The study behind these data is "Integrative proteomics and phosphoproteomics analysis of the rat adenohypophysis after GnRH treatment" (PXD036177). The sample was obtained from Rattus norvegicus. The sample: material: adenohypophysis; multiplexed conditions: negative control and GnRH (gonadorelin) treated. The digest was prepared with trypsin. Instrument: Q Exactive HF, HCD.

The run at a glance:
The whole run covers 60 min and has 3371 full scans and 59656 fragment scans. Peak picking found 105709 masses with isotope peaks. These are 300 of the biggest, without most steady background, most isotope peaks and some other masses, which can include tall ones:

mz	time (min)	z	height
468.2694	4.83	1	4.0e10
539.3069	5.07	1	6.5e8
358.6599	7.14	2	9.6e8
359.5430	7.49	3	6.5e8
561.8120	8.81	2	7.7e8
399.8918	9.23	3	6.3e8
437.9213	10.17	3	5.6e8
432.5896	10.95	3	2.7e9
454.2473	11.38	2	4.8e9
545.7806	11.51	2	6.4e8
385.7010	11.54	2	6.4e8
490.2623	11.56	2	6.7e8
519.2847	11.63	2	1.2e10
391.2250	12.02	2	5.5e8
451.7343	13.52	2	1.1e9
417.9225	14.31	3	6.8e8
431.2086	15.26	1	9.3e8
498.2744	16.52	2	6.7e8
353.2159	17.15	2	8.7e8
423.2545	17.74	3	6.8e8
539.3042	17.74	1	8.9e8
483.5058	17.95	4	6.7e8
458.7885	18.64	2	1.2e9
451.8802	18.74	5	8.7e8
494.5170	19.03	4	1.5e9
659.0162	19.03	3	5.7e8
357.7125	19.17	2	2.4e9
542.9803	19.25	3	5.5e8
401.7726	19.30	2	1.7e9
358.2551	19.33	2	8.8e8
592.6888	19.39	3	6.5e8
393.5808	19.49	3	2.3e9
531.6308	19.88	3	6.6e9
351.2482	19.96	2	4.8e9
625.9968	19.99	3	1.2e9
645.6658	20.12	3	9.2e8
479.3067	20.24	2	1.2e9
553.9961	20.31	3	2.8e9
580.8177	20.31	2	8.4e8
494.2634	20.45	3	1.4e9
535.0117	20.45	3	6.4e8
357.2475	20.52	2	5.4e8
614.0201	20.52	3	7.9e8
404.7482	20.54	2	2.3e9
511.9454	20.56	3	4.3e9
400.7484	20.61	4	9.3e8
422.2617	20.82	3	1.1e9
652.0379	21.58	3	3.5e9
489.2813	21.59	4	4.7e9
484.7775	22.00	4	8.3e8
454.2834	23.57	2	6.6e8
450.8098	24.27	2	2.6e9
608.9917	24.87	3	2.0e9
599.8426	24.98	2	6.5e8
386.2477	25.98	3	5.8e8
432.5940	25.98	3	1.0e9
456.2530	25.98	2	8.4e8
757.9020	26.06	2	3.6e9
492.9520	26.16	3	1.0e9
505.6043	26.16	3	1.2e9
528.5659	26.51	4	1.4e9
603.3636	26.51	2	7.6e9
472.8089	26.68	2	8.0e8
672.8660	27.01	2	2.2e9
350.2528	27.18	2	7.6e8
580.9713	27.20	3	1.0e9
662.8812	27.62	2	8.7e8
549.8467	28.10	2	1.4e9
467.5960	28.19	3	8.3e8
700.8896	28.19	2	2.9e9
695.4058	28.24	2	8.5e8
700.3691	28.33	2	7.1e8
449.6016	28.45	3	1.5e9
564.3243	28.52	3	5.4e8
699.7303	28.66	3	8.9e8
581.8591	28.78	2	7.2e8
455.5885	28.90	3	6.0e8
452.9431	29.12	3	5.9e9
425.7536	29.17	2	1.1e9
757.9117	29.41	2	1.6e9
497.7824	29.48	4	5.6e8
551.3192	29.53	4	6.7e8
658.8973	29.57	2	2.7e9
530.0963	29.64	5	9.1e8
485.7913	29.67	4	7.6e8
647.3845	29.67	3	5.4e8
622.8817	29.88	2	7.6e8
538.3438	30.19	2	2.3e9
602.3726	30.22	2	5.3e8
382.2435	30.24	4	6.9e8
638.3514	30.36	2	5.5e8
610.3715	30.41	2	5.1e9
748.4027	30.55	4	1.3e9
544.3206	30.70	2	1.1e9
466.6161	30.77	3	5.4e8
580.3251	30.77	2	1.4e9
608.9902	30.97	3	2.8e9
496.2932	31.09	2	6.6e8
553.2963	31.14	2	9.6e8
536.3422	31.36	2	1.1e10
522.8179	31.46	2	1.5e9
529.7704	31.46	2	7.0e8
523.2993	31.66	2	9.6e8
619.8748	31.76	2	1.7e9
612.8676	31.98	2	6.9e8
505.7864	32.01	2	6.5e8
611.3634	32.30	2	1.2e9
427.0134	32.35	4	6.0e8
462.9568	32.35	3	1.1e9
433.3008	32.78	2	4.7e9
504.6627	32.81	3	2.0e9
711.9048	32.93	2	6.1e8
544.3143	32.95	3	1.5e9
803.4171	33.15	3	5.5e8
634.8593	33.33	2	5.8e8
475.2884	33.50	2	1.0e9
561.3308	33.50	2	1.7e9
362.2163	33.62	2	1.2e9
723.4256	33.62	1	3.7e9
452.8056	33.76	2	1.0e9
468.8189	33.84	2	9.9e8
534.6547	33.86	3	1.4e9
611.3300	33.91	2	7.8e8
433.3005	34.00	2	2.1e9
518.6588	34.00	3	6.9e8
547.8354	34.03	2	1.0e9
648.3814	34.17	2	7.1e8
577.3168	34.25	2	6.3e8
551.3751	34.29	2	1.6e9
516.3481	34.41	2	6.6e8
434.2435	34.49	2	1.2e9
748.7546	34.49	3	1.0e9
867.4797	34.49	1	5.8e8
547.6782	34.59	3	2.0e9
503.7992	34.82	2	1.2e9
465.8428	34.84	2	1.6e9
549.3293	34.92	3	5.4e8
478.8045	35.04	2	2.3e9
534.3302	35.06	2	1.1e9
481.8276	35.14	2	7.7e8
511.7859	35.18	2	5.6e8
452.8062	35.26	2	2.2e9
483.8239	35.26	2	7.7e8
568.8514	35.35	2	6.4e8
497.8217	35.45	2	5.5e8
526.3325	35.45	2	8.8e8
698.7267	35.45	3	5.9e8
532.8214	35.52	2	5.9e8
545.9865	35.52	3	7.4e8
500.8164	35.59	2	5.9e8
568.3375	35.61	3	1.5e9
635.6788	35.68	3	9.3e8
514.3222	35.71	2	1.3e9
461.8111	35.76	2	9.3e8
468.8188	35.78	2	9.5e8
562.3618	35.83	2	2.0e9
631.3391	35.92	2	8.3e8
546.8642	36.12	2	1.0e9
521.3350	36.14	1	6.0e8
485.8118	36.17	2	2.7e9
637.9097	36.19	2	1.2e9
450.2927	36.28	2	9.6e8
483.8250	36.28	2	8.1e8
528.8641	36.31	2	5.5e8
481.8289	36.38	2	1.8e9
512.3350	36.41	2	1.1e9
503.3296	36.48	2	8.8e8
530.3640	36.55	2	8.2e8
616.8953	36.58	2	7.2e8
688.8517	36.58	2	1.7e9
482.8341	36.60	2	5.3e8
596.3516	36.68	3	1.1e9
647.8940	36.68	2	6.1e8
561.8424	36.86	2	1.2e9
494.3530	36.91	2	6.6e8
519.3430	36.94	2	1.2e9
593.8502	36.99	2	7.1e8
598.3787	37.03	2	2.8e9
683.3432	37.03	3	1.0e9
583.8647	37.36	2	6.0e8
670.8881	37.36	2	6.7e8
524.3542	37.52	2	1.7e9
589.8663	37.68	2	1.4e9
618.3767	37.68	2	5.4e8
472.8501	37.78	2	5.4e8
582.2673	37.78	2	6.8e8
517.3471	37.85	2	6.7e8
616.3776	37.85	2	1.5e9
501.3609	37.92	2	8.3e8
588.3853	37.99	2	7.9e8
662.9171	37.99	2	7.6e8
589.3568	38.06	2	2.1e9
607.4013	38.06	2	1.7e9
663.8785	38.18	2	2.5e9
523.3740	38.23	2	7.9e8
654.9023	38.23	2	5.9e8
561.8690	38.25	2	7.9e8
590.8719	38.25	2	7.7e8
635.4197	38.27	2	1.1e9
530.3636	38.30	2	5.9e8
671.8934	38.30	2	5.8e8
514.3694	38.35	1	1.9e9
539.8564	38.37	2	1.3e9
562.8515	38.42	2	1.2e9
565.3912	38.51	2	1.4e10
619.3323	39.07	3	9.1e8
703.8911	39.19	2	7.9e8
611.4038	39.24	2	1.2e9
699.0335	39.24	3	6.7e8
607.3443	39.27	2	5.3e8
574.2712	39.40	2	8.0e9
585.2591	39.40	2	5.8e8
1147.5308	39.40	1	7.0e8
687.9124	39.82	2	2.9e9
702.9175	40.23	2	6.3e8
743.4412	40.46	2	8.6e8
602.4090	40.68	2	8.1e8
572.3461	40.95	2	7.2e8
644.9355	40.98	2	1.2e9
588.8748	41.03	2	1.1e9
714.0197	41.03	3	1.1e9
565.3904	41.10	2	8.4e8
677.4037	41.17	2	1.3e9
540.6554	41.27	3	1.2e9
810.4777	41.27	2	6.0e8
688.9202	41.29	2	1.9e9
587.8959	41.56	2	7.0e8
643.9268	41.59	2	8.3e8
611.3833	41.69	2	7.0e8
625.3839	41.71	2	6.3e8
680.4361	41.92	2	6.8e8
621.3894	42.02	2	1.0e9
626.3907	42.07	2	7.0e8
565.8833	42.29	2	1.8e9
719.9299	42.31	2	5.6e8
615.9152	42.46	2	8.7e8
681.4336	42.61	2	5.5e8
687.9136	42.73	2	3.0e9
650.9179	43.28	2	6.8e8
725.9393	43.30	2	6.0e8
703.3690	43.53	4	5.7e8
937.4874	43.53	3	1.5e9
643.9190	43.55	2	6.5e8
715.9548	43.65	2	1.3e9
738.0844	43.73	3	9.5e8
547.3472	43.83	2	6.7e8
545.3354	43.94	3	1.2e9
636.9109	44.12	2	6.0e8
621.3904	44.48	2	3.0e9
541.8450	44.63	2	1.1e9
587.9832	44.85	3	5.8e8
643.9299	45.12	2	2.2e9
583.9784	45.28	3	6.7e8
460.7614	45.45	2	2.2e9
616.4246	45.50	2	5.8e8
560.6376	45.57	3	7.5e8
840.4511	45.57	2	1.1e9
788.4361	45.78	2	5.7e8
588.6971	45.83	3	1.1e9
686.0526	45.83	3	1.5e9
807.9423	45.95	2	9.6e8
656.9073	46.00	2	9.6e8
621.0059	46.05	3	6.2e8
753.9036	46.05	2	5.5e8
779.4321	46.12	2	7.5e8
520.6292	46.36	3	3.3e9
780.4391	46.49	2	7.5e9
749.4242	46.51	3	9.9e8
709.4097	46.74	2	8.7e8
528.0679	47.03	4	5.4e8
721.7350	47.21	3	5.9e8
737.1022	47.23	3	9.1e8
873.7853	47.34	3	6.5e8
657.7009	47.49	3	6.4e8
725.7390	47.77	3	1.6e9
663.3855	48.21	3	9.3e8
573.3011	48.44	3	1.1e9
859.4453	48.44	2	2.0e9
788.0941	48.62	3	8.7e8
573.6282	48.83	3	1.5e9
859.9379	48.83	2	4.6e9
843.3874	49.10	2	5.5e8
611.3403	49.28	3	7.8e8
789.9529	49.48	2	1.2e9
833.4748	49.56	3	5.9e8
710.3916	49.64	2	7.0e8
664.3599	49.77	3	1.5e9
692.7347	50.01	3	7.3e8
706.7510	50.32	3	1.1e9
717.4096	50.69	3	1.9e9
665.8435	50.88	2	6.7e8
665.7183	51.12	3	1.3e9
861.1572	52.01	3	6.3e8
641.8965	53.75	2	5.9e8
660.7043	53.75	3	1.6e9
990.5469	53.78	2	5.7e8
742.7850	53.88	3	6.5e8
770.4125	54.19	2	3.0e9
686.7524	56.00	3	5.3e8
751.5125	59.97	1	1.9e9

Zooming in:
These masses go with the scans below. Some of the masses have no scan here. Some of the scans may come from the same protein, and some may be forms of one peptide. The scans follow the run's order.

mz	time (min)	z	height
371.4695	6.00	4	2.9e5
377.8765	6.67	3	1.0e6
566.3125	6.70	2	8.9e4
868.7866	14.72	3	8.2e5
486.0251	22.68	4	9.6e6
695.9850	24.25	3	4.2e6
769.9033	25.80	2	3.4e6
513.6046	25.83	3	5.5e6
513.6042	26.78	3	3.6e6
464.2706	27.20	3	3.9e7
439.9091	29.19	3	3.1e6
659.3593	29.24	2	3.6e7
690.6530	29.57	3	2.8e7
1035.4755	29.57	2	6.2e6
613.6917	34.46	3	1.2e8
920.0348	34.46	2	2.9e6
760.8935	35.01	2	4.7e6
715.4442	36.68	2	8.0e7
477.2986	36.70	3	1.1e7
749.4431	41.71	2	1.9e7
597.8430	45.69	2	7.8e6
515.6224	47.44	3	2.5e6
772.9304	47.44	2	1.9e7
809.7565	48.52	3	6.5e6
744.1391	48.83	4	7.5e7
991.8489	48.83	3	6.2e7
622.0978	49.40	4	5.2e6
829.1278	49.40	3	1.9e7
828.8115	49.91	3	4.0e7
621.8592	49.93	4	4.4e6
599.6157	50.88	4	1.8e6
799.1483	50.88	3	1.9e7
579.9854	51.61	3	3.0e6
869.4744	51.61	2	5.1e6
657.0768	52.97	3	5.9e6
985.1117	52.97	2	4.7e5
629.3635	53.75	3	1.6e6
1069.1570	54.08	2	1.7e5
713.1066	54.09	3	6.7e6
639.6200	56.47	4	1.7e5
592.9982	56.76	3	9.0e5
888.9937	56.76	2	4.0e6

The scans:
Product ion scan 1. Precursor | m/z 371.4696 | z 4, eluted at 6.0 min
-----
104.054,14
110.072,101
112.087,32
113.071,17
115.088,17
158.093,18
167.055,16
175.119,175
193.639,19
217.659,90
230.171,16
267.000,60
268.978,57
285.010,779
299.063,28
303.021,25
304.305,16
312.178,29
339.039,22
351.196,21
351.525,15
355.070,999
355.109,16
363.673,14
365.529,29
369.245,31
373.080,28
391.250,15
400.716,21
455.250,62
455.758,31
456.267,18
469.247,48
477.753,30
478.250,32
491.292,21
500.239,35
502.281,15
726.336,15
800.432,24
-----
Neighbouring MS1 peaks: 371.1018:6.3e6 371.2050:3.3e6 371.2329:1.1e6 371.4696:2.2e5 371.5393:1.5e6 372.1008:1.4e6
Candidate: no reliable match

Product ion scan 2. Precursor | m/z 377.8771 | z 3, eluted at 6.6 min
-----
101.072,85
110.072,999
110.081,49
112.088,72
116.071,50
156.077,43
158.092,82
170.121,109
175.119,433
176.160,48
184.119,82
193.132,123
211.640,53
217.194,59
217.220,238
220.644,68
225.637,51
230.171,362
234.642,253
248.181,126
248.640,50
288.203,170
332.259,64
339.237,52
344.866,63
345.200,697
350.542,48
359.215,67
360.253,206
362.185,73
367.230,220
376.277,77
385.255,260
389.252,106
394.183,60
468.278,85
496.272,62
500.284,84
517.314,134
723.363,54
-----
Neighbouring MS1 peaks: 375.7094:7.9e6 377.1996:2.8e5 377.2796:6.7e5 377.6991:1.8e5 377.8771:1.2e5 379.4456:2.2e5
Candidate: [+229.1629]-HTM[+15.9949]QTIR - very high
Protein: Teneurin transmembrane protein 3 (Tenm3, A0ABK0M886)
Fragment matches: 101.072 = immonium Q | 110.072 = immonium H | 112.088 = immonium R-NH3 | 158.092 = y1-NH3 | 175.119 = y1 | 184.119 = b1++ | 225.637 = b2-H2O++ | 230.171 = whole tag | 234.642 = b2++ | 288.203 = y2 | 339.237 = a1 | 367.230 = b1 | 389.252 = y3 | 468.278 = b2 | 500.284 = y4-NH3 | 517.314 = y4

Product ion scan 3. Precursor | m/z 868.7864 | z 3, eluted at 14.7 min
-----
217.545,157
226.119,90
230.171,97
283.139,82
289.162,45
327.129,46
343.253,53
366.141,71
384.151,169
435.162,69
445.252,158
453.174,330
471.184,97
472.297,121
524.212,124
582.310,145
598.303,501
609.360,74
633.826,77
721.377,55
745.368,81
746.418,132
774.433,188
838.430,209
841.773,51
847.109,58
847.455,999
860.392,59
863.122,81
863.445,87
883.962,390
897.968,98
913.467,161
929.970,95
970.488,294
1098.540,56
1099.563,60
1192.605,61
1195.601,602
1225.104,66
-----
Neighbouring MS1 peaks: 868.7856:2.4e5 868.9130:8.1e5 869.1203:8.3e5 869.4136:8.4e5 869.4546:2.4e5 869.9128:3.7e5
Candidate: [+229.1629]-VTM[+15.9949]RGGRQASSEQSQPELSPGR selected as M+1 - very low or [+229.1629]-VTMRGGRQASSEQSQPELSP[+15.9949]GR selected as M+1 - very low or [+229.1629]-LEGGLPQEPTSRDGSDATTSK[+229.1629] - very low
Protein: U6 snRNA-associated Sm-like protein LSm4 (Lsm4, A0A8I6APJ0), if the peptide is right
Fragment matches (top candidate): 230.171 = whole tag | 847.109 = precursor-CH4SO+++ | 847.455 = b6 | 970.488 = y9 | 1098.540 = y10

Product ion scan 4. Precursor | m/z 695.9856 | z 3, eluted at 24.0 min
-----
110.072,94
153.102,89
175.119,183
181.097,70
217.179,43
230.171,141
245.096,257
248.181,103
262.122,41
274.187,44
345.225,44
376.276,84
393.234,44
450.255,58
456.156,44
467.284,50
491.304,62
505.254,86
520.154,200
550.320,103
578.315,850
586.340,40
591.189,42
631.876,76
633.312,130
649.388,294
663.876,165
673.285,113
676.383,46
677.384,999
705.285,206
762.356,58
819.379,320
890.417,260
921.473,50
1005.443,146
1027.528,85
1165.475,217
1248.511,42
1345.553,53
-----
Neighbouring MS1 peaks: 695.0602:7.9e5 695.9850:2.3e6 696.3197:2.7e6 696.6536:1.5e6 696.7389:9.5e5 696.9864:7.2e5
Candidate: [+229.1629]-YGQVPM[+15.9949]C[+57.0215]DAGEQC[+57.0215]AVR - very high
Protein: Cocaine- and amphetamine-regulated transcript protein (Cartpt, P49192)
Fragment matches: 175.119 = y1 | 230.171 = whole tag | 245.096 = int PM[+15.9949] | 274.187 = y2 | 345.225 = y3 | 393.234 = b1 | 450.255 = b2 | 505.254 = y4 | 520.154 = int PM[+15.9949]C[+57.0215]D | 550.320 = a3 | 578.315 = b3 | 591.189 = int PM[+15.9949]C[+57.0215]DA | 633.312 = y5 | 649.388 = a4 | 673.285 = y12-CH4SO++ | 677.384 = b4 | 705.285 = y12++ | 762.356 = y6 | 819.379 = y7 | 890.417 = y8 | 921.473 = b6 | 1005.443 = y9 | 1165.475 = y10 | 1248.511 = y11-CH4SO

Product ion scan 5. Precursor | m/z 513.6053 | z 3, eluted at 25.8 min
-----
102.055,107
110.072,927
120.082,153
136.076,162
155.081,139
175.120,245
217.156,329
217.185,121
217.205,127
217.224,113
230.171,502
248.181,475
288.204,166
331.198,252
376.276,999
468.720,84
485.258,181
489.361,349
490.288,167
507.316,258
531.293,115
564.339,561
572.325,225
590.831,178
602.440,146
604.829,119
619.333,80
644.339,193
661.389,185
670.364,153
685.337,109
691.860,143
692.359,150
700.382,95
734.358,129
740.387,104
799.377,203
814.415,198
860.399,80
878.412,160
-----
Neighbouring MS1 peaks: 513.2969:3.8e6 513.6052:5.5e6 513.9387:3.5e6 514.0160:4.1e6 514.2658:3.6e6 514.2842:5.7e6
Candidate: [+229.1629]-M[+15.9949]IEDSGPGMK[+229.1629] - very high
Protein: Vacuolar protein sorting-associated protein 45 (Vps45, O08700)
Fragment matches: 102.055 = immonium E | 230.171 = whole tag | 331.198 = y4++ | 376.276 = y1 | 490.288 = b2 | 507.316 = y2 | 564.339 = y3 | 619.333 = b3 | 661.389 = y4 | 670.364 = b4-CH4SO | 734.358 = b4 | 814.415 = b6-CH4SO | 860.399 = b6-H2O | 878.412 = b6

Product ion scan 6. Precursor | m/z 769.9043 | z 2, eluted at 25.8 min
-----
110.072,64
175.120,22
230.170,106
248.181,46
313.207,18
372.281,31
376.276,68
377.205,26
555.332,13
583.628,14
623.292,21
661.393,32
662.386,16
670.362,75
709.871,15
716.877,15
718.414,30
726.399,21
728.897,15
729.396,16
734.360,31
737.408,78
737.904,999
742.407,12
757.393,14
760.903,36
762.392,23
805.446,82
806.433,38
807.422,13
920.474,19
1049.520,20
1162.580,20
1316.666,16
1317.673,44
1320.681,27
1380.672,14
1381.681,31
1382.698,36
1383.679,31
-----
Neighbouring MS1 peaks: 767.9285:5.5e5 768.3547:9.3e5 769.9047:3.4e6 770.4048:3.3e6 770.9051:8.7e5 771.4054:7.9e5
Same neutral mass as scan 5, at another charge and at about the same time. The peaks in common include scan 5's b4, y1 and y4.
Candidate: [+229.1629]-M[+15.9949]IEDSGPGMK[+229.1629] - very high
Protein: Vacuolar protein sorting-associated protein 45 (Vps45, O08700)
Fragment matches: 230.170 = whole tag | 376.276 = y1 | 377.205 = b1 | 555.332 = b3-CH4SO | 661.393 = y4 | 670.362 = b4-CH4SO | 718.414 = y5 | 734.360 = b4 | 737.904 = precursor-CH4SO++ | 757.393 = b5-CH4SO | 760.903 = precursor-H2O++ | 805.446 = y6 | 920.474 = y7 | 1049.520 = y8

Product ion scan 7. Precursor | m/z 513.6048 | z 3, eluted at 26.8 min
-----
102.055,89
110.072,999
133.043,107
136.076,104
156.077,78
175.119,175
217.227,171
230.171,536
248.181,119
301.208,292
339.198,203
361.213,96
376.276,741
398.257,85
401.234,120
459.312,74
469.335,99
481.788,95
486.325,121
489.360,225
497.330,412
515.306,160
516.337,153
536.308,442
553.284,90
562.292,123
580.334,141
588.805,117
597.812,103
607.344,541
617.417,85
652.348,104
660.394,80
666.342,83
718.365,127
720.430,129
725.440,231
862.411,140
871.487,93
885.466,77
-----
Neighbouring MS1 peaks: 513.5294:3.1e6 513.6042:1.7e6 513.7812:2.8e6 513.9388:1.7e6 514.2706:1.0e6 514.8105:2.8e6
Candidate: [+229.1629]-MIEDSGPGM[+15.9949]K[+229.1629] - very high
Protein: Vacuolar protein sorting-associated protein 45 (Vps45, O08700)
Fragment matches: 102.055 = immonium E | 230.171 = whole tag | 339.198 = y4++ | 361.213 = b1 | 376.276 = y1 | 459.312 = y2-CH4SO | 516.337 = y3-CH4SO | 580.334 = y3 | 718.365 = b4 | 862.411 = b6

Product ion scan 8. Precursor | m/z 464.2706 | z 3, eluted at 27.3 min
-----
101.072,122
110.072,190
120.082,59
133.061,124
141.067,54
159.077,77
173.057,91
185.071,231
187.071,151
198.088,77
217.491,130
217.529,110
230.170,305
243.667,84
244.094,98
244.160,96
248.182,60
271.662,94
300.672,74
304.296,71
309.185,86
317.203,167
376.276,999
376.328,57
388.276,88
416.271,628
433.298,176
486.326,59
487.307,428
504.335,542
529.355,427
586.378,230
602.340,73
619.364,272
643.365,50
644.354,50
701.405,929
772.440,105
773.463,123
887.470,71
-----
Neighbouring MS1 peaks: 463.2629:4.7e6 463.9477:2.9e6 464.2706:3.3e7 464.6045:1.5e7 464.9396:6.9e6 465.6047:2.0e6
Candidate: [+229.1629]-SVLGDADQK[+229.1629] - very high
Protein: Alanine--tRNA ligase, cytoplasmic (Aars1, P50475)
Fragment matches: 101.072 = immonium Q | 159.077 = int DA-CO | 173.057 = int GD | 187.071 = int DA | 230.170 = whole tag | 244.094 = int DQ | 244.160 = y2-NH3++ | 317.203 = b1 | 376.276 = y1 | 388.276 = a2 | 416.271 = b2 | 486.326 = y2-H2O | 487.307 = y2-NH3 | 504.335 = y2 | 529.355 = b3 | 586.378 = b4 | 602.340 = y3-NH3 | 619.364 = y3 | 701.405 = b5 | 772.440 = b6 | 887.470 = b7

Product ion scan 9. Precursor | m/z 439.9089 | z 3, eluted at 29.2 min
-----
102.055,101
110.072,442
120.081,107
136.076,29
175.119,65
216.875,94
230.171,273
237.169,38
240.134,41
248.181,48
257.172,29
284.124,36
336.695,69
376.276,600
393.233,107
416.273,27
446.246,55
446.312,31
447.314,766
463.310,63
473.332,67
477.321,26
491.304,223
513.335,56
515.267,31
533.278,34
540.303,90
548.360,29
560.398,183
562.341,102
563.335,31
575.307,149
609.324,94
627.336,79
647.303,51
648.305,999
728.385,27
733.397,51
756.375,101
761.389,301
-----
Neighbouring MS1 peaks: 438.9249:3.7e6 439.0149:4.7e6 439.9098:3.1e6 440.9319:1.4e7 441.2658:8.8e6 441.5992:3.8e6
Candidate: [+229.1629]-YFSEADK[+229.1629] - very high
Protein: Inosine-5'-monophosphate dehydrogenase 2 (Impdh2, E9PU28)
Fragment matches: 102.055 = immonium E | 120.081 = immonium F | 136.076 = immonium Y | 230.171 = whole tag | 376.276 = y1 | 393.233 = b1 | 491.304 = y2 | 540.303 = b2 | 562.341 = y3 | 609.324 = b3-H2O | 627.336 = b3 | 728.385 = a4 | 756.375 = b4 | 761.389 = y5-NH3

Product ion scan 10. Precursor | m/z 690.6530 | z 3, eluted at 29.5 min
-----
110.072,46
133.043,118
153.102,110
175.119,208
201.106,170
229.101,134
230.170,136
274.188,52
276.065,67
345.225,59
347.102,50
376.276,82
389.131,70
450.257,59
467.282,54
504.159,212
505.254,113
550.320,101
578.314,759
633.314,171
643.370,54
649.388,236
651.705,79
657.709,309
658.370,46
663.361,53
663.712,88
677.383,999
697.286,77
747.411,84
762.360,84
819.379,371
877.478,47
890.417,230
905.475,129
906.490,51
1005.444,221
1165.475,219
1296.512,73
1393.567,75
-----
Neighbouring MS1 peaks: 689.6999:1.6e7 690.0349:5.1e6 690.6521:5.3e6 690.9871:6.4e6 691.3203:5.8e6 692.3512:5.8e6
Compared with scan 4, this peptide measures about 16.00 Da lighter. Shared peaks include scan 4's y3, y4, y5, y6, y7, y8, y9 and y10. Moved by the same mass, divided by the ion's charge: scan 4's b6 to 905.475, y12++ to 697.286.
Candidate: [+229.1629]-YGQVPMC[+57.0215]DAGEQC[+57.0215]AVR - very high
Protein: Cocaine- and amphetamine-regulated transcript protein (Cartpt, P49192)
Fragment matches: 133.043 = immonium C(cam) | 175.119 = y1 | 201.106 = int PM-CO | 229.101 = int PM | 230.170 = whole tag | 274.188 = y2 | 276.065 = int C[+57.0215]D | 345.225 = y3 | 347.102 = int C[+57.0215]DA | 389.131 = int PMC[+57.0215] | 450.257 = b2 | 504.159 = int PMC[+57.0215]D | 505.254 = y4 | 550.320 = a3 | 578.314 = b3 | 633.314 = y5 | 649.388 = a4 | 677.383 = b4 | 697.286 = y12++ | 762.360 = y6 | 819.379 = y7 | 877.478 = a6 | 890.417 = y8 | 905.475 = b6 | 1005.444 = y9 | 1165.475 = y10 | 1296.512 = y11 | 1393.567 = y12

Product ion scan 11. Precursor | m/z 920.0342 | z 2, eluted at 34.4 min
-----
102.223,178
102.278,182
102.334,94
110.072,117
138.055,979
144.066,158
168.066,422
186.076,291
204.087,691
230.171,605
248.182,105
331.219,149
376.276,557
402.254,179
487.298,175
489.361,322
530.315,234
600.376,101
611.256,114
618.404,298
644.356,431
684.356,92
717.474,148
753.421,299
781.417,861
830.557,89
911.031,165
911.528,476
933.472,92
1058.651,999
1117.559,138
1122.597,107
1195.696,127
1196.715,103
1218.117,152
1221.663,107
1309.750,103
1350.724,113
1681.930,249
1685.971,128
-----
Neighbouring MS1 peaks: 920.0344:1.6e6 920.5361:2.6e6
Candidate: [+229.1629]-TAQNHPMLVELK[+229.1629] - very high
Protein: U6 snRNA-associated Sm-like protein LSm4 (Lsm4, A0A8I6APJ0)
Fragment matches: 110.072 = immonium H | 230.171 = whole tag | 331.219 = b1 | 376.276 = y1 | 402.254 = b2 | 489.361 = y2 | 530.315 = b3 | 618.404 = y3 | 644.356 = b4 | 717.474 = y4 | 753.421 = a5 | 781.417 = b5 | 830.557 = y5 | 911.031 = precursor-H2O++ | 911.528 = precursor-NH3++ | 1058.651 = y7 | 1122.597 = b8 | 1221.663 = b9 | 1309.750 = y9

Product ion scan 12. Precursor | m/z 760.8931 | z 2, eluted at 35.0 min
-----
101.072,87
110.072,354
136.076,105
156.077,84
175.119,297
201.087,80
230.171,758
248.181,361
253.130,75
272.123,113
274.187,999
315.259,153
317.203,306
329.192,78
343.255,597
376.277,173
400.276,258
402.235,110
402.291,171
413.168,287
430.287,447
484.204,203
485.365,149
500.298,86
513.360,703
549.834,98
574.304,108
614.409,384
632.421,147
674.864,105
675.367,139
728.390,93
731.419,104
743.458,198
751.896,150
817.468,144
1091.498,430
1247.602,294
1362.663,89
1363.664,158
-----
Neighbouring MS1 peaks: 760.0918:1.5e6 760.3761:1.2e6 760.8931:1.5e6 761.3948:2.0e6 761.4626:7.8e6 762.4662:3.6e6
Candidate: [+229.1629]-SIPC[+57.0215]IAC[+57.0215]TDVR - high
Protein: E3 ubiquitin-protein ligase parkin (Prkn, Q9JK66)
Fragment matches: 175.119 = y1 | 230.171 = whole tag | 274.187 = y2 | 317.203 = b1 | 402.291 = a2 | 430.287 = b2 | 1091.498 = y9 | 1247.602 = b9

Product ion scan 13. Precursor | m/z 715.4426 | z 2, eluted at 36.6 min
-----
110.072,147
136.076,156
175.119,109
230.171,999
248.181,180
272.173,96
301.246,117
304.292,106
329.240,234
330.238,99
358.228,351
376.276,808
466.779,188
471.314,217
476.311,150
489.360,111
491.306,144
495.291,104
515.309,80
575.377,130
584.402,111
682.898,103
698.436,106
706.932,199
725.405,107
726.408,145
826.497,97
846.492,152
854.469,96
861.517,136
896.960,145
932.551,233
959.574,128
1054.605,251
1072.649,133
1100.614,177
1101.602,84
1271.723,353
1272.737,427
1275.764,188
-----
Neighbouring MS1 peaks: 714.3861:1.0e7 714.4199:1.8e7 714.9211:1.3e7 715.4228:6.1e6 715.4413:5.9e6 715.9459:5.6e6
Candidate: [+229.1629]-QILNQIDK[+229.1629] - very high
Protein: Alpha-2-HS-glycoprotein (Ahsg, P24090)
Fragment matches: 230.171 = whole tag | 330.238 = a1 | 358.228 = b1 | 376.276 = y1 | 471.314 = b2 | 491.306 = y2 | 584.402 = b3 | 698.436 = b4 | 706.932 = precursor-NH3++ | 826.497 = b5 | 846.492 = y5 | 959.574 = y6 | 1054.605 = b7 | 1072.649 = y7

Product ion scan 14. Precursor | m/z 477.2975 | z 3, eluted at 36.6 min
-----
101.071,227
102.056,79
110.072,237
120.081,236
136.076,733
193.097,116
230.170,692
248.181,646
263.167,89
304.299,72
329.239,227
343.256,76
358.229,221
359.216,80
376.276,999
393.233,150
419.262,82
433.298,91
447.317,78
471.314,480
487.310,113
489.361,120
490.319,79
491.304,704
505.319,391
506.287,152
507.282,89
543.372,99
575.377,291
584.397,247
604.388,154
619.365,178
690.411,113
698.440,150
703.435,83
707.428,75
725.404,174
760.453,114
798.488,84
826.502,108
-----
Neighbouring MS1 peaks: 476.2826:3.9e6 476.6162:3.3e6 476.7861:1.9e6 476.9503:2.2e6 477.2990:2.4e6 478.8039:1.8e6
Same neutral mass as scan 13, in a different charge state and at about the same time. Recurring here: scan 13's b1, b2, b3, b4, b5, y1 and y2.
Candidate: [+229.1629]-QILNQIDK[+229.1629] - very high
Protein: Alpha-2-HS-glycoprotein (Ahsg, P24090)
Fragment matches: 101.071 = immonium Q | 230.170 = whole tag | 358.229 = b1 | 376.276 = y1 | 471.314 = b2 | 491.304 = y2 | 584.397 = b3 | 604.388 = y3 | 698.440 = b4 | 826.502 = b5
Probably mixed in: [+229.1629]-VFVQGYEK[+229.1629] (3+), giving 505.319 = y2 | 575.377 = b3 | 703.435 = b4 | 725.404 = y4 | 760.453 = b5

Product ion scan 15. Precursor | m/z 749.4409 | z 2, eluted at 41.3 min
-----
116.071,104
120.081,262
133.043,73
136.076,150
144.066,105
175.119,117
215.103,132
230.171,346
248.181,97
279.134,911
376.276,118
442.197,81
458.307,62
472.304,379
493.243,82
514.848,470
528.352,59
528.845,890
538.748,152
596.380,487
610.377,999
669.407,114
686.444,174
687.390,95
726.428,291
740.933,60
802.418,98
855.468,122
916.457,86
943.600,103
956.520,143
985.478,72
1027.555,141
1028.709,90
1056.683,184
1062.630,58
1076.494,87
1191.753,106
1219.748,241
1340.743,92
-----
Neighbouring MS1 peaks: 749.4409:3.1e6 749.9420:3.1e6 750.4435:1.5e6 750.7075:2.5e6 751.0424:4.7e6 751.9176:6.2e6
Candidate: unknown

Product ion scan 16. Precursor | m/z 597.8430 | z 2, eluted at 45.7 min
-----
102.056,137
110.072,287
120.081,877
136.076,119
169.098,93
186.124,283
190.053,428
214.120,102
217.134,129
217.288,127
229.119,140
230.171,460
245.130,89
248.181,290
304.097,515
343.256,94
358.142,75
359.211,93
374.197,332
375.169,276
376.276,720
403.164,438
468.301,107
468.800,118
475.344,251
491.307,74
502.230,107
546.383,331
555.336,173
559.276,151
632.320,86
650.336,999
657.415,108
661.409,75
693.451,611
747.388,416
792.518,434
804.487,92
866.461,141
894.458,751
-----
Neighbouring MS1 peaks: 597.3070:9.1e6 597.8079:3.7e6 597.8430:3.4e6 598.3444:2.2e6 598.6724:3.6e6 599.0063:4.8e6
Candidate: [+42.0106]-M[+15.9949]NVVFAVK[+229.1629] - very high
Protein: Vacuolar protein sorting-associated protein 45 (Vps45, O08700)
Fragment matches: 120.081 = immonium F | 186.124 = int NV-CO | 190.053 = b1 | 214.120 = int NV | 230.171 = whole tag | 304.097 = b2 | 375.169 = a3 | 376.276 = y1 | 403.164 = b3 | 475.344 = y2 | 502.230 = b4 | 546.383 = y3 | 693.451 = y4 | 792.518 = y5

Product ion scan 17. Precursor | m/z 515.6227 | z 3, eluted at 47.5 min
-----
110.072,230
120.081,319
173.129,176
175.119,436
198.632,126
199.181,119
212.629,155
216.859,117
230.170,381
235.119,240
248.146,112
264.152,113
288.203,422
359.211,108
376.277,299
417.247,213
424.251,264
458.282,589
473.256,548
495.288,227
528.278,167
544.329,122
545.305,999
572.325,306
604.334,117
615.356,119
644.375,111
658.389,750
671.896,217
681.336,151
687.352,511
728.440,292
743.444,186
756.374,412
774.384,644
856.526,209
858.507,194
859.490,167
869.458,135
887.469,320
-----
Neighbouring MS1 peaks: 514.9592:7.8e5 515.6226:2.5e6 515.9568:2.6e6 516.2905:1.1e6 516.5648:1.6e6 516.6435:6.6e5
Candidate: [+229.1629]-ENVDSLIQELR - very high
Protein: Vacuolar protein sorting-associated protein 45 (Vps45, O08700)
Fragment matches: 175.119 = y1 | 230.170 = whole tag | 264.152 = y4-H2O++ | 288.203 = y2 | 359.211 = b1 | 417.247 = y3 | 473.256 = b2 | 528.278 = y4-NH3 | 544.329 = a3 | 545.305 = y4 | 572.325 = b3 | 658.389 = y5 | 687.352 = b4 | 756.374 = b5-H2O | 774.384 = b5 | 858.507 = y7 | 869.458 = b6-H2O | 887.469 = b6

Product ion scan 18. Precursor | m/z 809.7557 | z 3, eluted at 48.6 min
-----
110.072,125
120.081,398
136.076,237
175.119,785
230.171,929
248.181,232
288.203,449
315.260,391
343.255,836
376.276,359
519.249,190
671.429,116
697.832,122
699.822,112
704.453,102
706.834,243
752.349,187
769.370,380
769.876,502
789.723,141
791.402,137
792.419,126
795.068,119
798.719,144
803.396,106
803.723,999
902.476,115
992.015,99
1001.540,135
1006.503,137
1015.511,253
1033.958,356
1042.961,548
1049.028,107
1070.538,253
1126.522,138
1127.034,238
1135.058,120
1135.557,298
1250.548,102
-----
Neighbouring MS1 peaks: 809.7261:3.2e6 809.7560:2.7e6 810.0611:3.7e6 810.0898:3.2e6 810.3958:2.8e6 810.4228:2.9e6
Candidate: [+229.1629]-TNLIVNYLPQNMTQEELR with a sodium ion in place of a proton (+21.982 Da) (unlocalised) - very low or [+229.1629]-QRRWEEIFNQHEEQLR - very low
The fragments do not clearly separate these candidates.
Protein: ELAV-like protein 1 (Elavl1, B5DF91), if the peptide is right
Fragment matches (top candidate): 136.076 = immonium Y | 175.119 = y1 | 230.171 = whole tag | 288.203 = y2 | 671.429 = b4 | 992.015 = y16++ | 1049.028 = y17++ | 1250.548 = y10-NH3

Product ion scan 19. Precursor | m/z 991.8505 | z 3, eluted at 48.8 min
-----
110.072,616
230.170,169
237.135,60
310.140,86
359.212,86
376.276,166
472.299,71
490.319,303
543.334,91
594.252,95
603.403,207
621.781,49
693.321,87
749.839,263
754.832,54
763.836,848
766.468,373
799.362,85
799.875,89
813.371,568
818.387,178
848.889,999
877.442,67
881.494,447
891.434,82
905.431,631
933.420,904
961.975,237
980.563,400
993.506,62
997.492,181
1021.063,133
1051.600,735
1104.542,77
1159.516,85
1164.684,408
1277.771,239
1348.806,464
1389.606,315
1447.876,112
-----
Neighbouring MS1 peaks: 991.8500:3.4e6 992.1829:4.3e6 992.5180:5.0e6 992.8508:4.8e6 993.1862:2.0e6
Candidate: [+229.1629]-ELAC[+57.0215]DDPETEHVALIAVDYLNK[+229.1629] - very high
Protein: Alpha-2-HS-glycoprotein (Ahsg, P24090)
Fragment matches: 110.072 = immonium H | 230.170 = whole tag | 237.135 = int HV | 359.212 = b1 | 376.276 = y1 | 472.299 = b2 | 490.319 = y2 | 543.334 = b3 | 594.252 = int PETEH | 603.403 = y3 | 693.321 = int PETEHV | 754.832 = b11-H2O++ | 763.836 = b11++ | 766.468 = y4 | 813.371 = b12++ | 818.387 = b5 | 848.889 = b13++ | 881.494 = y5 | 905.431 = b14++ | 933.420 = b6 | 961.975 = b15++ | 980.563 = y6 | 997.492 = b16++ | 1021.063 = y16++ | 1051.600 = y7 | 1104.542 = b18++ | 1159.516 = b8 | 1164.684 = y8 | 1277.771 = y9 | 1348.806 = y10 | 1389.606 = b10 | 1447.876 = y11

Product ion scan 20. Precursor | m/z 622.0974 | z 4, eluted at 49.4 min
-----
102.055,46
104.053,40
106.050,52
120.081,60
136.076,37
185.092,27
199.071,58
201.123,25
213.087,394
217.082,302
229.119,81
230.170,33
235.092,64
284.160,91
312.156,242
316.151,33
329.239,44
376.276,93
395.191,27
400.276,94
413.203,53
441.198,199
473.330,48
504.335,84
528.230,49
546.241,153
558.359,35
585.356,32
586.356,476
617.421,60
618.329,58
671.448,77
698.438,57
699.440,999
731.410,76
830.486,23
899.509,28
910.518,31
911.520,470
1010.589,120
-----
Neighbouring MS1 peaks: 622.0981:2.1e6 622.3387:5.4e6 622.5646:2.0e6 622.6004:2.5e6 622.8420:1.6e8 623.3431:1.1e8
Candidate: [+229.1629]-ETTGIVSMVYTQSEILQK[+229.1629] - high
Protein: Vacuolar protein sorting-associated protein 45 (Vps45, O08700)
Fragment matches: 102.055 = immonium E | 104.053 = immonium M | 136.076 = immonium Y | 230.170 = whole tag | 376.276 = y1 | 504.335 = y2 | 617.421 = y3 | 618.329 = b4 | 731.410 = b5 | 830.486 = b6 | 899.509 = b7-H2O

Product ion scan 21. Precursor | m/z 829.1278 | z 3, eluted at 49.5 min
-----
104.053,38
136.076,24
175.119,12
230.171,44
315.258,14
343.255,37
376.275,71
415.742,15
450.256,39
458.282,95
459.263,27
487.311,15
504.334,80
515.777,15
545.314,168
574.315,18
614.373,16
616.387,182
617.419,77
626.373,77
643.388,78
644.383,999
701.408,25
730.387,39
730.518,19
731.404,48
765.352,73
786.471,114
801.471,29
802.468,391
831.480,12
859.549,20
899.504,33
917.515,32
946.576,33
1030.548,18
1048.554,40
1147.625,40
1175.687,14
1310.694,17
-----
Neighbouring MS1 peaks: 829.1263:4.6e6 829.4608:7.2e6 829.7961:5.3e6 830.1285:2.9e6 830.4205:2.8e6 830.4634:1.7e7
Same neutral mass as scan 20, at another charge and at about the same time. Recurring here: that scan's y1, y2 and y3.
Candidate: [+229.1629]-ETTGIVSMVYTQSEILQK[+229.1629] - very high
Protein: Vacuolar protein sorting-associated protein 45 (Vps45, O08700)
Fragment matches: 104.053 = immonium M | 136.076 = immonium Y | 230.171 = whole tag | 376.275 = y1 | 487.311 = y2-NH3 | 504.334 = y2 | 617.419 = y3 | 859.549 = y5 | 899.504 = b7-H2O | 917.515 = b7 | 946.576 = y6 | 1030.548 = b8-H2O | 1048.554 = b8 | 1147.625 = b9 | 1175.687 = y8 | 1310.694 = b10

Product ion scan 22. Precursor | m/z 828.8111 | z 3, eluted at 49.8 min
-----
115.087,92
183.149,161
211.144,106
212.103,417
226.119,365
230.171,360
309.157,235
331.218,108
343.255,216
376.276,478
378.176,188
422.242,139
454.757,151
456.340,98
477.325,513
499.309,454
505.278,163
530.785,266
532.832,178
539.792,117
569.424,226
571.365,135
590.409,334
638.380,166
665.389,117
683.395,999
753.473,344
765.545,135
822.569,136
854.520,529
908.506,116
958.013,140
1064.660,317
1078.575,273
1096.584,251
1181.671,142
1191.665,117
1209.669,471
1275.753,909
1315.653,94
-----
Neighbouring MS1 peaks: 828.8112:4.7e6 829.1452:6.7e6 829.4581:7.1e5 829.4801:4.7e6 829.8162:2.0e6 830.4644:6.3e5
Candidate: [+229.1629]-TPAPSPQTSIPNPITYLTK[+229.1629] - very high
Protein: NADH dehydrogenase [ubiquinone] 1 beta subcomplex subunit 10 (Ndufb10, A6HCX0)
Fragment matches: 183.149 = int IP-CO | 211.144 = int IP | 212.103 = int PN | 226.119 = int PQ | 230.171 = whole tag | 309.157 = int PNP | 331.218 = b1 | 376.276 = y1 | 422.242 = int IPNP | 477.325 = y2 | 499.309 = b3 | 532.832 = y7++ | 590.409 = y3 | 638.380 = y9++ | 665.389 = b5-H2O | 683.395 = b5 | 753.473 = y4 | 854.520 = y5 | 908.506 = b7 | 1064.660 = y7 | 1078.575 = b9-H2O | 1096.584 = b9 | 1181.671 = a10 | 1191.665 = b10-H2O | 1209.669 = b10 | 1275.753 = y9

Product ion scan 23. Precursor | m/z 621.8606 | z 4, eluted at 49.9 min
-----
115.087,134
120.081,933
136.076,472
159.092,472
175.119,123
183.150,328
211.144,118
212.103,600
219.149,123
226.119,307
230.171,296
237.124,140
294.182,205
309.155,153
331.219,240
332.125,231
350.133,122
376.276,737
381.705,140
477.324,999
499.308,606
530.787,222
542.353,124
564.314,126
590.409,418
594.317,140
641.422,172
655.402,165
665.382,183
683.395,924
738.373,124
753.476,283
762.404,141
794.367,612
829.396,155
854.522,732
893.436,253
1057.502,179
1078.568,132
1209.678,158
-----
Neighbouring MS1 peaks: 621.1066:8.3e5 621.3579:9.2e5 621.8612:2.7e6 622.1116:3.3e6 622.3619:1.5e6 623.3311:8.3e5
Same neutral mass as scan 22, at another charge and at about the same time. The peaks in common include scan 22's b3, b5, b10, y1, y2, y3, y4 and y5.
Candidate: [+229.1629]-TPAPSPQTSIPNPITYLTK[+229.1629] - very high
Protein: NADH dehydrogenase [ubiquinone] 1 beta subcomplex subunit 10 (Ndufb10, A6HCX0)
Fragment matches: 136.076 = immonium Y | 183.150 = int IP-CO | 211.144 = int IP | 212.103 = int PN | 226.119 = int PQ | 230.171 = whole tag | 309.155 = int PNP | 331.219 = b1 | 376.276 = y1 | 477.324 = y2 | 499.308 = b3 | 590.409 = y3 | 655.402 = a5 | 665.382 = b5-H2O | 683.395 = b5 | 753.476 = y4 | 854.522 = y5 | 1078.568 = b9-H2O | 1209.678 = b10

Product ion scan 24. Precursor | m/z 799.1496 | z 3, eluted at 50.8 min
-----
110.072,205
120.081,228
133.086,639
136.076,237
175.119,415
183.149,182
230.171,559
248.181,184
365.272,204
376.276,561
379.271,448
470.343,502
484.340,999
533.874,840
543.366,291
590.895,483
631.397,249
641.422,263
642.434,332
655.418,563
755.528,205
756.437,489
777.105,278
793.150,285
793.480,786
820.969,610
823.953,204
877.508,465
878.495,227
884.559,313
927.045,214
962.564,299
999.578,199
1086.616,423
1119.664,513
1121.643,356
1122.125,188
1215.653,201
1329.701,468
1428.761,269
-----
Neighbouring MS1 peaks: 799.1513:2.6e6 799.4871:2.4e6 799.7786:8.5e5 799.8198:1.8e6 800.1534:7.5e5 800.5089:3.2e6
Candidate: [+229.1629]-GK[+229.1629]LPIVNESDELVAIIAR - very high
Protein: Inosine-5'-monophosphate dehydrogenase 2 (Impdh2, E9PU28)
Fragment matches: 175.119 = y1 | 230.171 = whole tag | 379.271 = b3++ | 484.340 = b5++ | 533.874 = b6++ | 543.366 = y5 | 590.895 = b7++ | 642.434 = y6 | 655.418 = b8++ | 793.150 = precursor-H2O+++ | 793.480 = precursor-NH3+++ | 820.969 = b11++ | 877.508 = b12++ | 884.559 = y8 | 927.045 = b13++ | 962.564 = b14++ | 999.578 = y9 | 1086.616 = y10 | 1215.653 = y11 | 1329.701 = y12 | 1428.761 = y13

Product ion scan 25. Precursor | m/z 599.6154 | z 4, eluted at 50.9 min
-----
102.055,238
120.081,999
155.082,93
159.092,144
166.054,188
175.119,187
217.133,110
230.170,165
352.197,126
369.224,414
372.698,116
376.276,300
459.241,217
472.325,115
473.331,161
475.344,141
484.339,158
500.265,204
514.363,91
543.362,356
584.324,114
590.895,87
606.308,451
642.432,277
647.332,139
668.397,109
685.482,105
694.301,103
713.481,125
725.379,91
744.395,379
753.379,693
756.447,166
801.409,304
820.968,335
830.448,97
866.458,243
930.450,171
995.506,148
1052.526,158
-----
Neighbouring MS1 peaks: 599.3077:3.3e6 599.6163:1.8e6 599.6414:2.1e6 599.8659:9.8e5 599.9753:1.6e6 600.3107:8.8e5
The same neutral mass as scan 24, at another charge and at about the same time. The peaks in common include that scan's b5++, b7++, b11++, y1, y5 and y6.
Candidate: [+229.1629]-GK[+229.1629]LPIVNESDELVAIIAR - high
Protein: Inosine-5'-monophosphate dehydrogenase 2 (Impdh2, E9PU28)
Fragment matches: 102.055 = immonium E | 175.119 = y1 | 230.170 = whole tag | 472.325 = y4 | 484.339 = b5++ | 543.362 = y5 | 590.895 = b7++ | 642.432 = y6 | 756.447 = b10++ | 820.968 = b11++
Probably mixed in: [+229.1629]-NDFFLEGPFMPPR (3+), giving 369.224 = y3 | 459.241 = b2 | 500.265 = y4 | 606.308 = b3 | 647.332 = y5 | 753.379 = b4 | 801.409 = y7 | 866.458 = b5 | 930.450 = y8 | 995.506 = b6 | 1052.526 = b7

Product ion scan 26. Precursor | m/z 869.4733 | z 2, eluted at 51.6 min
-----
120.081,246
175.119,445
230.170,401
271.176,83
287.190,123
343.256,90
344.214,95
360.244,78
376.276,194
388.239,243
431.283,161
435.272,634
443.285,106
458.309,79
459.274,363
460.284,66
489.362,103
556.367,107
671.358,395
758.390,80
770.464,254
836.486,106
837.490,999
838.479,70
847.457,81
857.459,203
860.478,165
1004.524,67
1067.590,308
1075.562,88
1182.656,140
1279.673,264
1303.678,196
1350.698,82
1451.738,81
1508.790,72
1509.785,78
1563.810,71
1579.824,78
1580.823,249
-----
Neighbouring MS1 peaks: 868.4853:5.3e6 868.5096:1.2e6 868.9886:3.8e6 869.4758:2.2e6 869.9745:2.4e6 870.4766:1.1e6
Candidate: [+229.1629]-GTAPDSVFALDFLR - very high
Protein: Surfeit 6 (Surf6, Q5BJZ4)
Fragment matches: 120.081 = immonium F | 175.119 = y1 | 230.170 = whole tag | 271.176 = y2-NH3 | 287.190 = b1 | 360.244 = a2 | 388.239 = b2 | 431.283 = a3 | 435.272 = y3 | 459.274 = b3 | 671.358 = b5 | 758.390 = b6 | 857.459 = b7 | 860.478 = precursor-H2O++ | 1004.524 = b8 | 1067.590 = y9 | 1075.562 = b9 | 1279.673 = y11 | 1303.678 = b11 | 1350.698 = y12 | 1451.738 = y13 | 1563.810 = b13

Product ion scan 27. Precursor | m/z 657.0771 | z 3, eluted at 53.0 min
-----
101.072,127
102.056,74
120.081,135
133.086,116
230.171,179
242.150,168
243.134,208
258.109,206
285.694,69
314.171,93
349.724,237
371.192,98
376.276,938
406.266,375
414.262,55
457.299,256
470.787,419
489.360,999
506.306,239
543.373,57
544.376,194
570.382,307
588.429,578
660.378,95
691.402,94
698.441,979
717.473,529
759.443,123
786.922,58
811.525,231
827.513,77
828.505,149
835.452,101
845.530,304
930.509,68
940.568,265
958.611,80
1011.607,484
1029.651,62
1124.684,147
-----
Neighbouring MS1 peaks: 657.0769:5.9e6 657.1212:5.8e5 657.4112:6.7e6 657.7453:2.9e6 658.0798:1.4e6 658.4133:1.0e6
Candidate: [+229.1629]-GAVLQIEALQEVLK[+229.1629] - very high
Protein: Cocaine- and amphetamine-regulated transcript protein (Cartpt, P49192)
Fragment matches: 101.072 = immonium Q | 102.056 = immonium E | 230.171 = whole tag | 242.150 = int LQ | 243.134 = int IE | 258.109 = int QE | 314.171 = int IEA | 371.192 = int QIE | 376.276 = y1 | 414.262 = y5-H2O++ | 457.299 = b3 | 489.360 = y2 | 570.382 = b4 | 588.429 = y3 | 698.441 = b5 | 717.473 = y4 | 811.525 = b6 | 827.513 = y5-H2O | 828.505 = y5-NH3 | 845.530 = y5 | 940.568 = b7 | 958.611 = y6 | 1011.607 = b8 | 1029.651 = y7 | 1124.684 = b9

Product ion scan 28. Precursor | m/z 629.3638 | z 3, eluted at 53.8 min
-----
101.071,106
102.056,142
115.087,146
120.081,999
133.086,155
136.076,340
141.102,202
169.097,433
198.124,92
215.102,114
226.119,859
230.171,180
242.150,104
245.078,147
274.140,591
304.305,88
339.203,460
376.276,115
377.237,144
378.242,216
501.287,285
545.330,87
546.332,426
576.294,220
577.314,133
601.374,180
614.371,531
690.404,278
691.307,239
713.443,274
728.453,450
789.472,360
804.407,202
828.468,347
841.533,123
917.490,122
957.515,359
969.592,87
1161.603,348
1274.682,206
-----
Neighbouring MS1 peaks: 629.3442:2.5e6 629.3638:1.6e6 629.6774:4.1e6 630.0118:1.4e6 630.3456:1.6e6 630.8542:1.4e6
Candidate: [+229.1629]-NTVALLQLLDAGC[+57.0215]LR - high
Protein: Leucine-rich repeat-containing protein 14 (Lrrc14, Q569B5)
Fragment matches: 101.071 = immonium Q | 230.171 = whole tag | 576.294 = y5 | 728.453 = b5 | 804.407 = y7 | 841.533 = b6 | 917.490 = y8 | 969.592 = b7
Probably mixed in: [+229.1629]-DGVLVDEFGLPQIPAS (3+), giving 274.140 = y3 | 501.287 = b3 | 614.371 = b4 | 713.443 = b5 | 828.468 = b6 | 957.515 = b7 | 1161.603 = b9 | 1274.682 = b10

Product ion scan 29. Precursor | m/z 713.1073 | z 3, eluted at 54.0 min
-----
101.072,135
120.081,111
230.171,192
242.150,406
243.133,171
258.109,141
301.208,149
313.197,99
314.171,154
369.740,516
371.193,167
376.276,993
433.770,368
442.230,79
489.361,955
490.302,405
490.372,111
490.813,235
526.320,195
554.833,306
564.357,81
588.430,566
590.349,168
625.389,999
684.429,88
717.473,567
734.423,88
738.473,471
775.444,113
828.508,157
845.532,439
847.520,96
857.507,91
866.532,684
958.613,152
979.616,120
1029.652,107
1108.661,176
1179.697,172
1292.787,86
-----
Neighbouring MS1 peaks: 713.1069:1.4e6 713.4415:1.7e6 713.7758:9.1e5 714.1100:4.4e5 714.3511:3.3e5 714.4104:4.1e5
Compared with scan 27, the neutral mass is about 168.09 Da heavier. The peaks in common include that scan's y1, y2, y3, y4, y5, y6 and y7. Shifted by that mass: that scan's b3 to 625.389 (b5 here), b4 to 738.473 (b6 here), b5 to 866.532 (b7 here), b6 to 979.616 (b8 here), b7 to 1108.661 (b9 here).
Candidate: [+229.1629]-APGAVLQIEALQEVLK[+229.1629] - very high
Protein: Cocaine- and amphetamine-regulated transcript protein (Cartpt, P49192)
Fragment matches: 101.072 = immonium Q | 230.171 = whole tag | 242.150 = int LQ | 243.133 = int IE | 258.109 = int QE | 301.208 = b1 | 314.171 = int IEA | 371.193 = int QIE | 376.276 = y1 | 442.230 = int QIEA | 489.361 = y2 | 526.320 = b4 | 588.430 = y3 | 625.389 = b5 | 717.473 = y4 | 738.473 = b6 | 828.508 = y5-NH3 | 845.532 = y5 | 866.532 = b7 | 958.613 = y6 | 979.616 = b8 | 1029.652 = y7 | 1108.661 = b9 | 1179.697 = b10 | 1292.787 = b11

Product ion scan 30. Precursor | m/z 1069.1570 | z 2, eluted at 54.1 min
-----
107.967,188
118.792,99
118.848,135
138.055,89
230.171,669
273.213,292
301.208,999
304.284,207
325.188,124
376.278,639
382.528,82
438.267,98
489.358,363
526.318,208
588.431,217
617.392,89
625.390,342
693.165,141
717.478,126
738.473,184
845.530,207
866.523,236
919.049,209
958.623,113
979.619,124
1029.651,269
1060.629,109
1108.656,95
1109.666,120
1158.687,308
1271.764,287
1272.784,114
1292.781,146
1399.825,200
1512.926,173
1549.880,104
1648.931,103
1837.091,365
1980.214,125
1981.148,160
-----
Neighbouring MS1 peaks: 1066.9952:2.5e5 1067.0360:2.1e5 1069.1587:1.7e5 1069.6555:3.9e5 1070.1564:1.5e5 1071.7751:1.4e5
The same neutral mass as scan 29, at another charge and at about the same time. Recurring here: scan 29's b11, y1, y2, y3, y4, y5, y6 and y7.
Candidate: [+229.1629]-APGAVLQIEALQEVLK[+229.1629] - very high
Protein: Cocaine- and amphetamine-regulated transcript protein (Cartpt, P49192)
Fragment matches: 230.171 = whole tag | 273.213 = a1 | 301.208 = b1 | 325.188 = int PGAV | 376.278 = y1 | 489.358 = y2 | 526.318 = b4 | 588.431 = y3 | 625.390 = b5 | 717.478 = y4 | 738.473 = b6 | 845.530 = y5 | 866.523 = b7 | 919.049 = y15++ | 958.623 = y6 | 979.619 = b8 | 1029.651 = y7 | 1060.629 = precursor-NH3++ | 1108.656 = b9 | 1109.666 = b9 iso1 | 1158.687 = y8 | 1271.764 = y9 | 1292.781 = b11 | 1399.825 = y10 | 1512.926 = y11 | 1549.880 = b13 | 1648.931 = b14 | 1837.091 = y15

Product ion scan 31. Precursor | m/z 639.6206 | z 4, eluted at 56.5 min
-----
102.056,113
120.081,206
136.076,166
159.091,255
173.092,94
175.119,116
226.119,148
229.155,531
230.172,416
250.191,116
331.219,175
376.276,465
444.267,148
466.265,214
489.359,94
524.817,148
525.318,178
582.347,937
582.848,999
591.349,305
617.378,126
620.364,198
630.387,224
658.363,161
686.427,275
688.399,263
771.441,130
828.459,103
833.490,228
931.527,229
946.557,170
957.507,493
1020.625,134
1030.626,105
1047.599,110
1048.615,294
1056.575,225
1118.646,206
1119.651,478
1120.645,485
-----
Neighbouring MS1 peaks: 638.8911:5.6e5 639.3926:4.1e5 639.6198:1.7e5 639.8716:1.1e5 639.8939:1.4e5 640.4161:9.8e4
Candidate: [+229.1629]-EIADLGEVLATAVIPQW[+15.9949]QK[+229.1629] - very low or [+229.1629]-EIADLGEVLATAVIP[+15.9949]QWQK[+229.1629] - very low
The site of the modification is ambiguous.
Protein: Alanine--tRNA ligase, cytoplasmic (Aars1, P50475), if the peptide is right
Fragment matches (top candidate): 102.056 = immonium E | 159.091 = immonium W | 230.172 = whole tag | 331.219 = a1 | 376.276 = y1 | 466.265 = y5++ | 525.318 = b3-H2O | 658.363 = b4 | 688.399 = y3-H2O | 771.441 = b5 | 828.459 = b6 | 931.527 = y5 | 957.507 = b7 | 1056.575 = b8

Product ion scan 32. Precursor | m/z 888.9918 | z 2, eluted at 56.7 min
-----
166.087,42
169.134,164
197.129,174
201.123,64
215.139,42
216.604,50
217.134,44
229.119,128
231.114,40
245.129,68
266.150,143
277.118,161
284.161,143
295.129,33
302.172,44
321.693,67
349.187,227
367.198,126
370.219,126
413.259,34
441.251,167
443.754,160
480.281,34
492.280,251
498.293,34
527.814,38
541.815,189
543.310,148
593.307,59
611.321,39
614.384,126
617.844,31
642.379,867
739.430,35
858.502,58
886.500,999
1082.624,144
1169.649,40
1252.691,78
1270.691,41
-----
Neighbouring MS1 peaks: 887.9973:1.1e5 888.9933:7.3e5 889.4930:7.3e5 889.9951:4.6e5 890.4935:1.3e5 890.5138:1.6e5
Candidate: [+229.1629]-AQNVPFPVSTLVEF - very high
Protein: Alpha-2-HS-glycoprotein (Ahsg, P24090)
Fragment matches: 166.087 = y1 | 169.134 = int VP-CO | 197.129 = int VP | 201.123 = int VE-CO | 215.139 = int TL | 217.134 = int PF-CO | 229.119 = int VE | 245.129 = int PF | 266.150 = int PVS-H2O | 277.118 = y2-H2O | 284.161 = int PVS | 295.129 = y2 | 302.172 = int STL | 441.251 = int VPFP | 498.293 = int PVSTL | 543.310 = b3 | 614.384 = a4 | 642.379 = b4 | 739.430 = b5 | 858.502 = a6 | 886.500 = b6 | 1082.624 = b8 | 1169.649 = b9 | 1252.691 = b10-H2O | 1270.691 = b10

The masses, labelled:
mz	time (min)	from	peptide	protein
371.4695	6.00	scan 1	unassigned	-
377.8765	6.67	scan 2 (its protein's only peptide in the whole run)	[+229.1629]-HTM[+15.9949]QTIR	Tenm3 (rests on one peptide)
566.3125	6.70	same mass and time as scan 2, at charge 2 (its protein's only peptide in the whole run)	[+229.1629]-HTM[+15.9949]QTIR	Tenm3 (rests on one peptide)
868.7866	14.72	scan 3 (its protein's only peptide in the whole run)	[+229.1629]-VTM[+15.9949]RGGRQASSEQSQPELSPGR selected as M+1 (only a guess)	Lsm4, if the peptide is right (rests on one peptide)
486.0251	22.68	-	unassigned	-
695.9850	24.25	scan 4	[+229.1629]-YGQVPM[+15.9949]C[+57.0215]DAGEQC[+57.0215]AVR	Cartpt
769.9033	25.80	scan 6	[+229.1629]-M[+15.9949]IEDSGPGMK[+229.1629]	Vps45
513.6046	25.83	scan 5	[+229.1629]-M[+15.9949]IEDSGPGMK[+229.1629]	Vps45
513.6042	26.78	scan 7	[+229.1629]-MIEDSGPGM[+15.9949]K[+229.1629]	Vps45
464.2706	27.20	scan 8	[+229.1629]-SVLGDADQK[+229.1629]	Aars1
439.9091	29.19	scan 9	[+229.1629]-YFSEADK[+229.1629]	Impdh2
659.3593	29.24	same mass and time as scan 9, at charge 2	[+229.1629]-YFSEADK[+229.1629]	Impdh2
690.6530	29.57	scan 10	[+229.1629]-YGQVPMC[+57.0215]DAGEQC[+57.0215]AVR	Cartpt
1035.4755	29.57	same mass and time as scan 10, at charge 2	[+229.1629]-YGQVPMC[+57.0215]DAGEQC[+57.0215]AVR	Cartpt
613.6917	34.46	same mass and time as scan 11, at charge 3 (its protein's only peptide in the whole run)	[+229.1629]-TAQNHPMLVELK[+229.1629]	Lsm4 (rests on one peptide)
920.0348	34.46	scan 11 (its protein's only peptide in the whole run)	[+229.1629]-TAQNHPMLVELK[+229.1629]	Lsm4 (rests on one peptide)
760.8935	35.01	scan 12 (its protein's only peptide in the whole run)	[+229.1629]-SIPC[+57.0215]IAC[+57.0215]TDVR	Prkn (rests on one peptide)
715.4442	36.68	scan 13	[+229.1629]-QILNQIDK[+229.1629]	Ahsg
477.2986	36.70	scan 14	[+229.1629]-QILNQIDK[+229.1629]	Ahsg
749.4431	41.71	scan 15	unassigned	-
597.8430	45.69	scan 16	[+42.0106]-M[+15.9949]NVVFAVK[+229.1629]	Vps45
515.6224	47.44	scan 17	[+229.1629]-ENVDSLIQELR	Vps45
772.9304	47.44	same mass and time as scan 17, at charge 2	[+229.1629]-ENVDSLIQELR	Vps45
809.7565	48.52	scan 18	[+229.1629]-TNLIVNYLPQNMTQEELR + a sodium ion in place of a proton (+21.982 Da) (site open) (only a guess)	Elavl1, if the peptide is right
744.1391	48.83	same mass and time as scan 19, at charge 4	[+229.1629]-ELAC[+57.0215]DDPETEHVALIAVDYLNK[+229.1629]	Ahsg
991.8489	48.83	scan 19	[+229.1629]-ELAC[+57.0215]DDPETEHVALIAVDYLNK[+229.1629]	Ahsg
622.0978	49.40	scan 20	[+229.1629]-ETTGIVSMVYTQSEILQK[+229.1629]	Vps45
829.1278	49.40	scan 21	[+229.1629]-ETTGIVSMVYTQSEILQK[+229.1629]	Vps45
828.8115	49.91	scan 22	[+229.1629]-TPAPSPQTSIPNPITYLTK[+229.1629]	Ndufb10
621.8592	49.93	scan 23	[+229.1629]-TPAPSPQTSIPNPITYLTK[+229.1629]	Ndufb10
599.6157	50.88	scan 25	[+229.1629]-GK[+229.1629]LPIVNESDELVAIIAR	Impdh2
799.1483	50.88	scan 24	[+229.1629]-GK[+229.1629]LPIVNESDELVAIIAR	Impdh2
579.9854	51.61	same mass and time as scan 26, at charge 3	[+229.1629]-GTAPDSVFALDFLR	Surf6
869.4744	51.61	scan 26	[+229.1629]-GTAPDSVFALDFLR	Surf6
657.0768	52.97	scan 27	[+229.1629]-GAVLQIEALQEVLK[+229.1629]	Cartpt
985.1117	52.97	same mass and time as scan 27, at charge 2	[+229.1629]-GAVLQIEALQEVLK[+229.1629]	Cartpt
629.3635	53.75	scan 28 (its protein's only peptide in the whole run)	[+229.1629]-NTVALLQLLDAGC[+57.0215]LR	Lrrc14 (rests on one peptide)
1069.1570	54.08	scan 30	[+229.1629]-APGAVLQIEALQEVLK[+229.1629]	Cartpt
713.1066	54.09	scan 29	[+229.1629]-APGAVLQIEALQEVLK[+229.1629]	Cartpt
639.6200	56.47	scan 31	[+229.1629]-EIADLGEVLATAVIPQW[+15.9949]QK[+229.1629] (only a guess)	Aars1, if the peptide is right
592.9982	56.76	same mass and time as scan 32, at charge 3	[+229.1629]-AQNVPFPVSTLVEF	Ahsg
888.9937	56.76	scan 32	[+229.1629]-AQNVPFPVSTLVEF	Ahsg

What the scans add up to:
- Scans 4, 10, 27, 29 and 30: 3 peptides of Cocaine- and amphetamine-regulated transcript protein (Cartpt, P49192). These scans cover residues 60-75 and 89-104 of its 129 residues.
- Scans 5, 6, 7, 16, 17, 20 and 21: 4 peptides of Vacuolar protein sorting-associated protein 45 (Vps45, O08700). These scans cover residues 1-8, 14-23, 30-47 and 77-87 of its 570 residues.
- Scans 9, 24 and 25: 2 peptides of Inosine-5'-monophosphate dehydrogenase 2 (Impdh2, E9PU28). These scans cover residues 207-224 and 430-436 of its 514 residues.
- Scans 13, 14, 19 and 32: 3 peptides of Alpha-2-HS-glycoprotein (Ahsg, P24090). These scans cover residues 29-50, 58-65 and 188-201 of its 352 residues.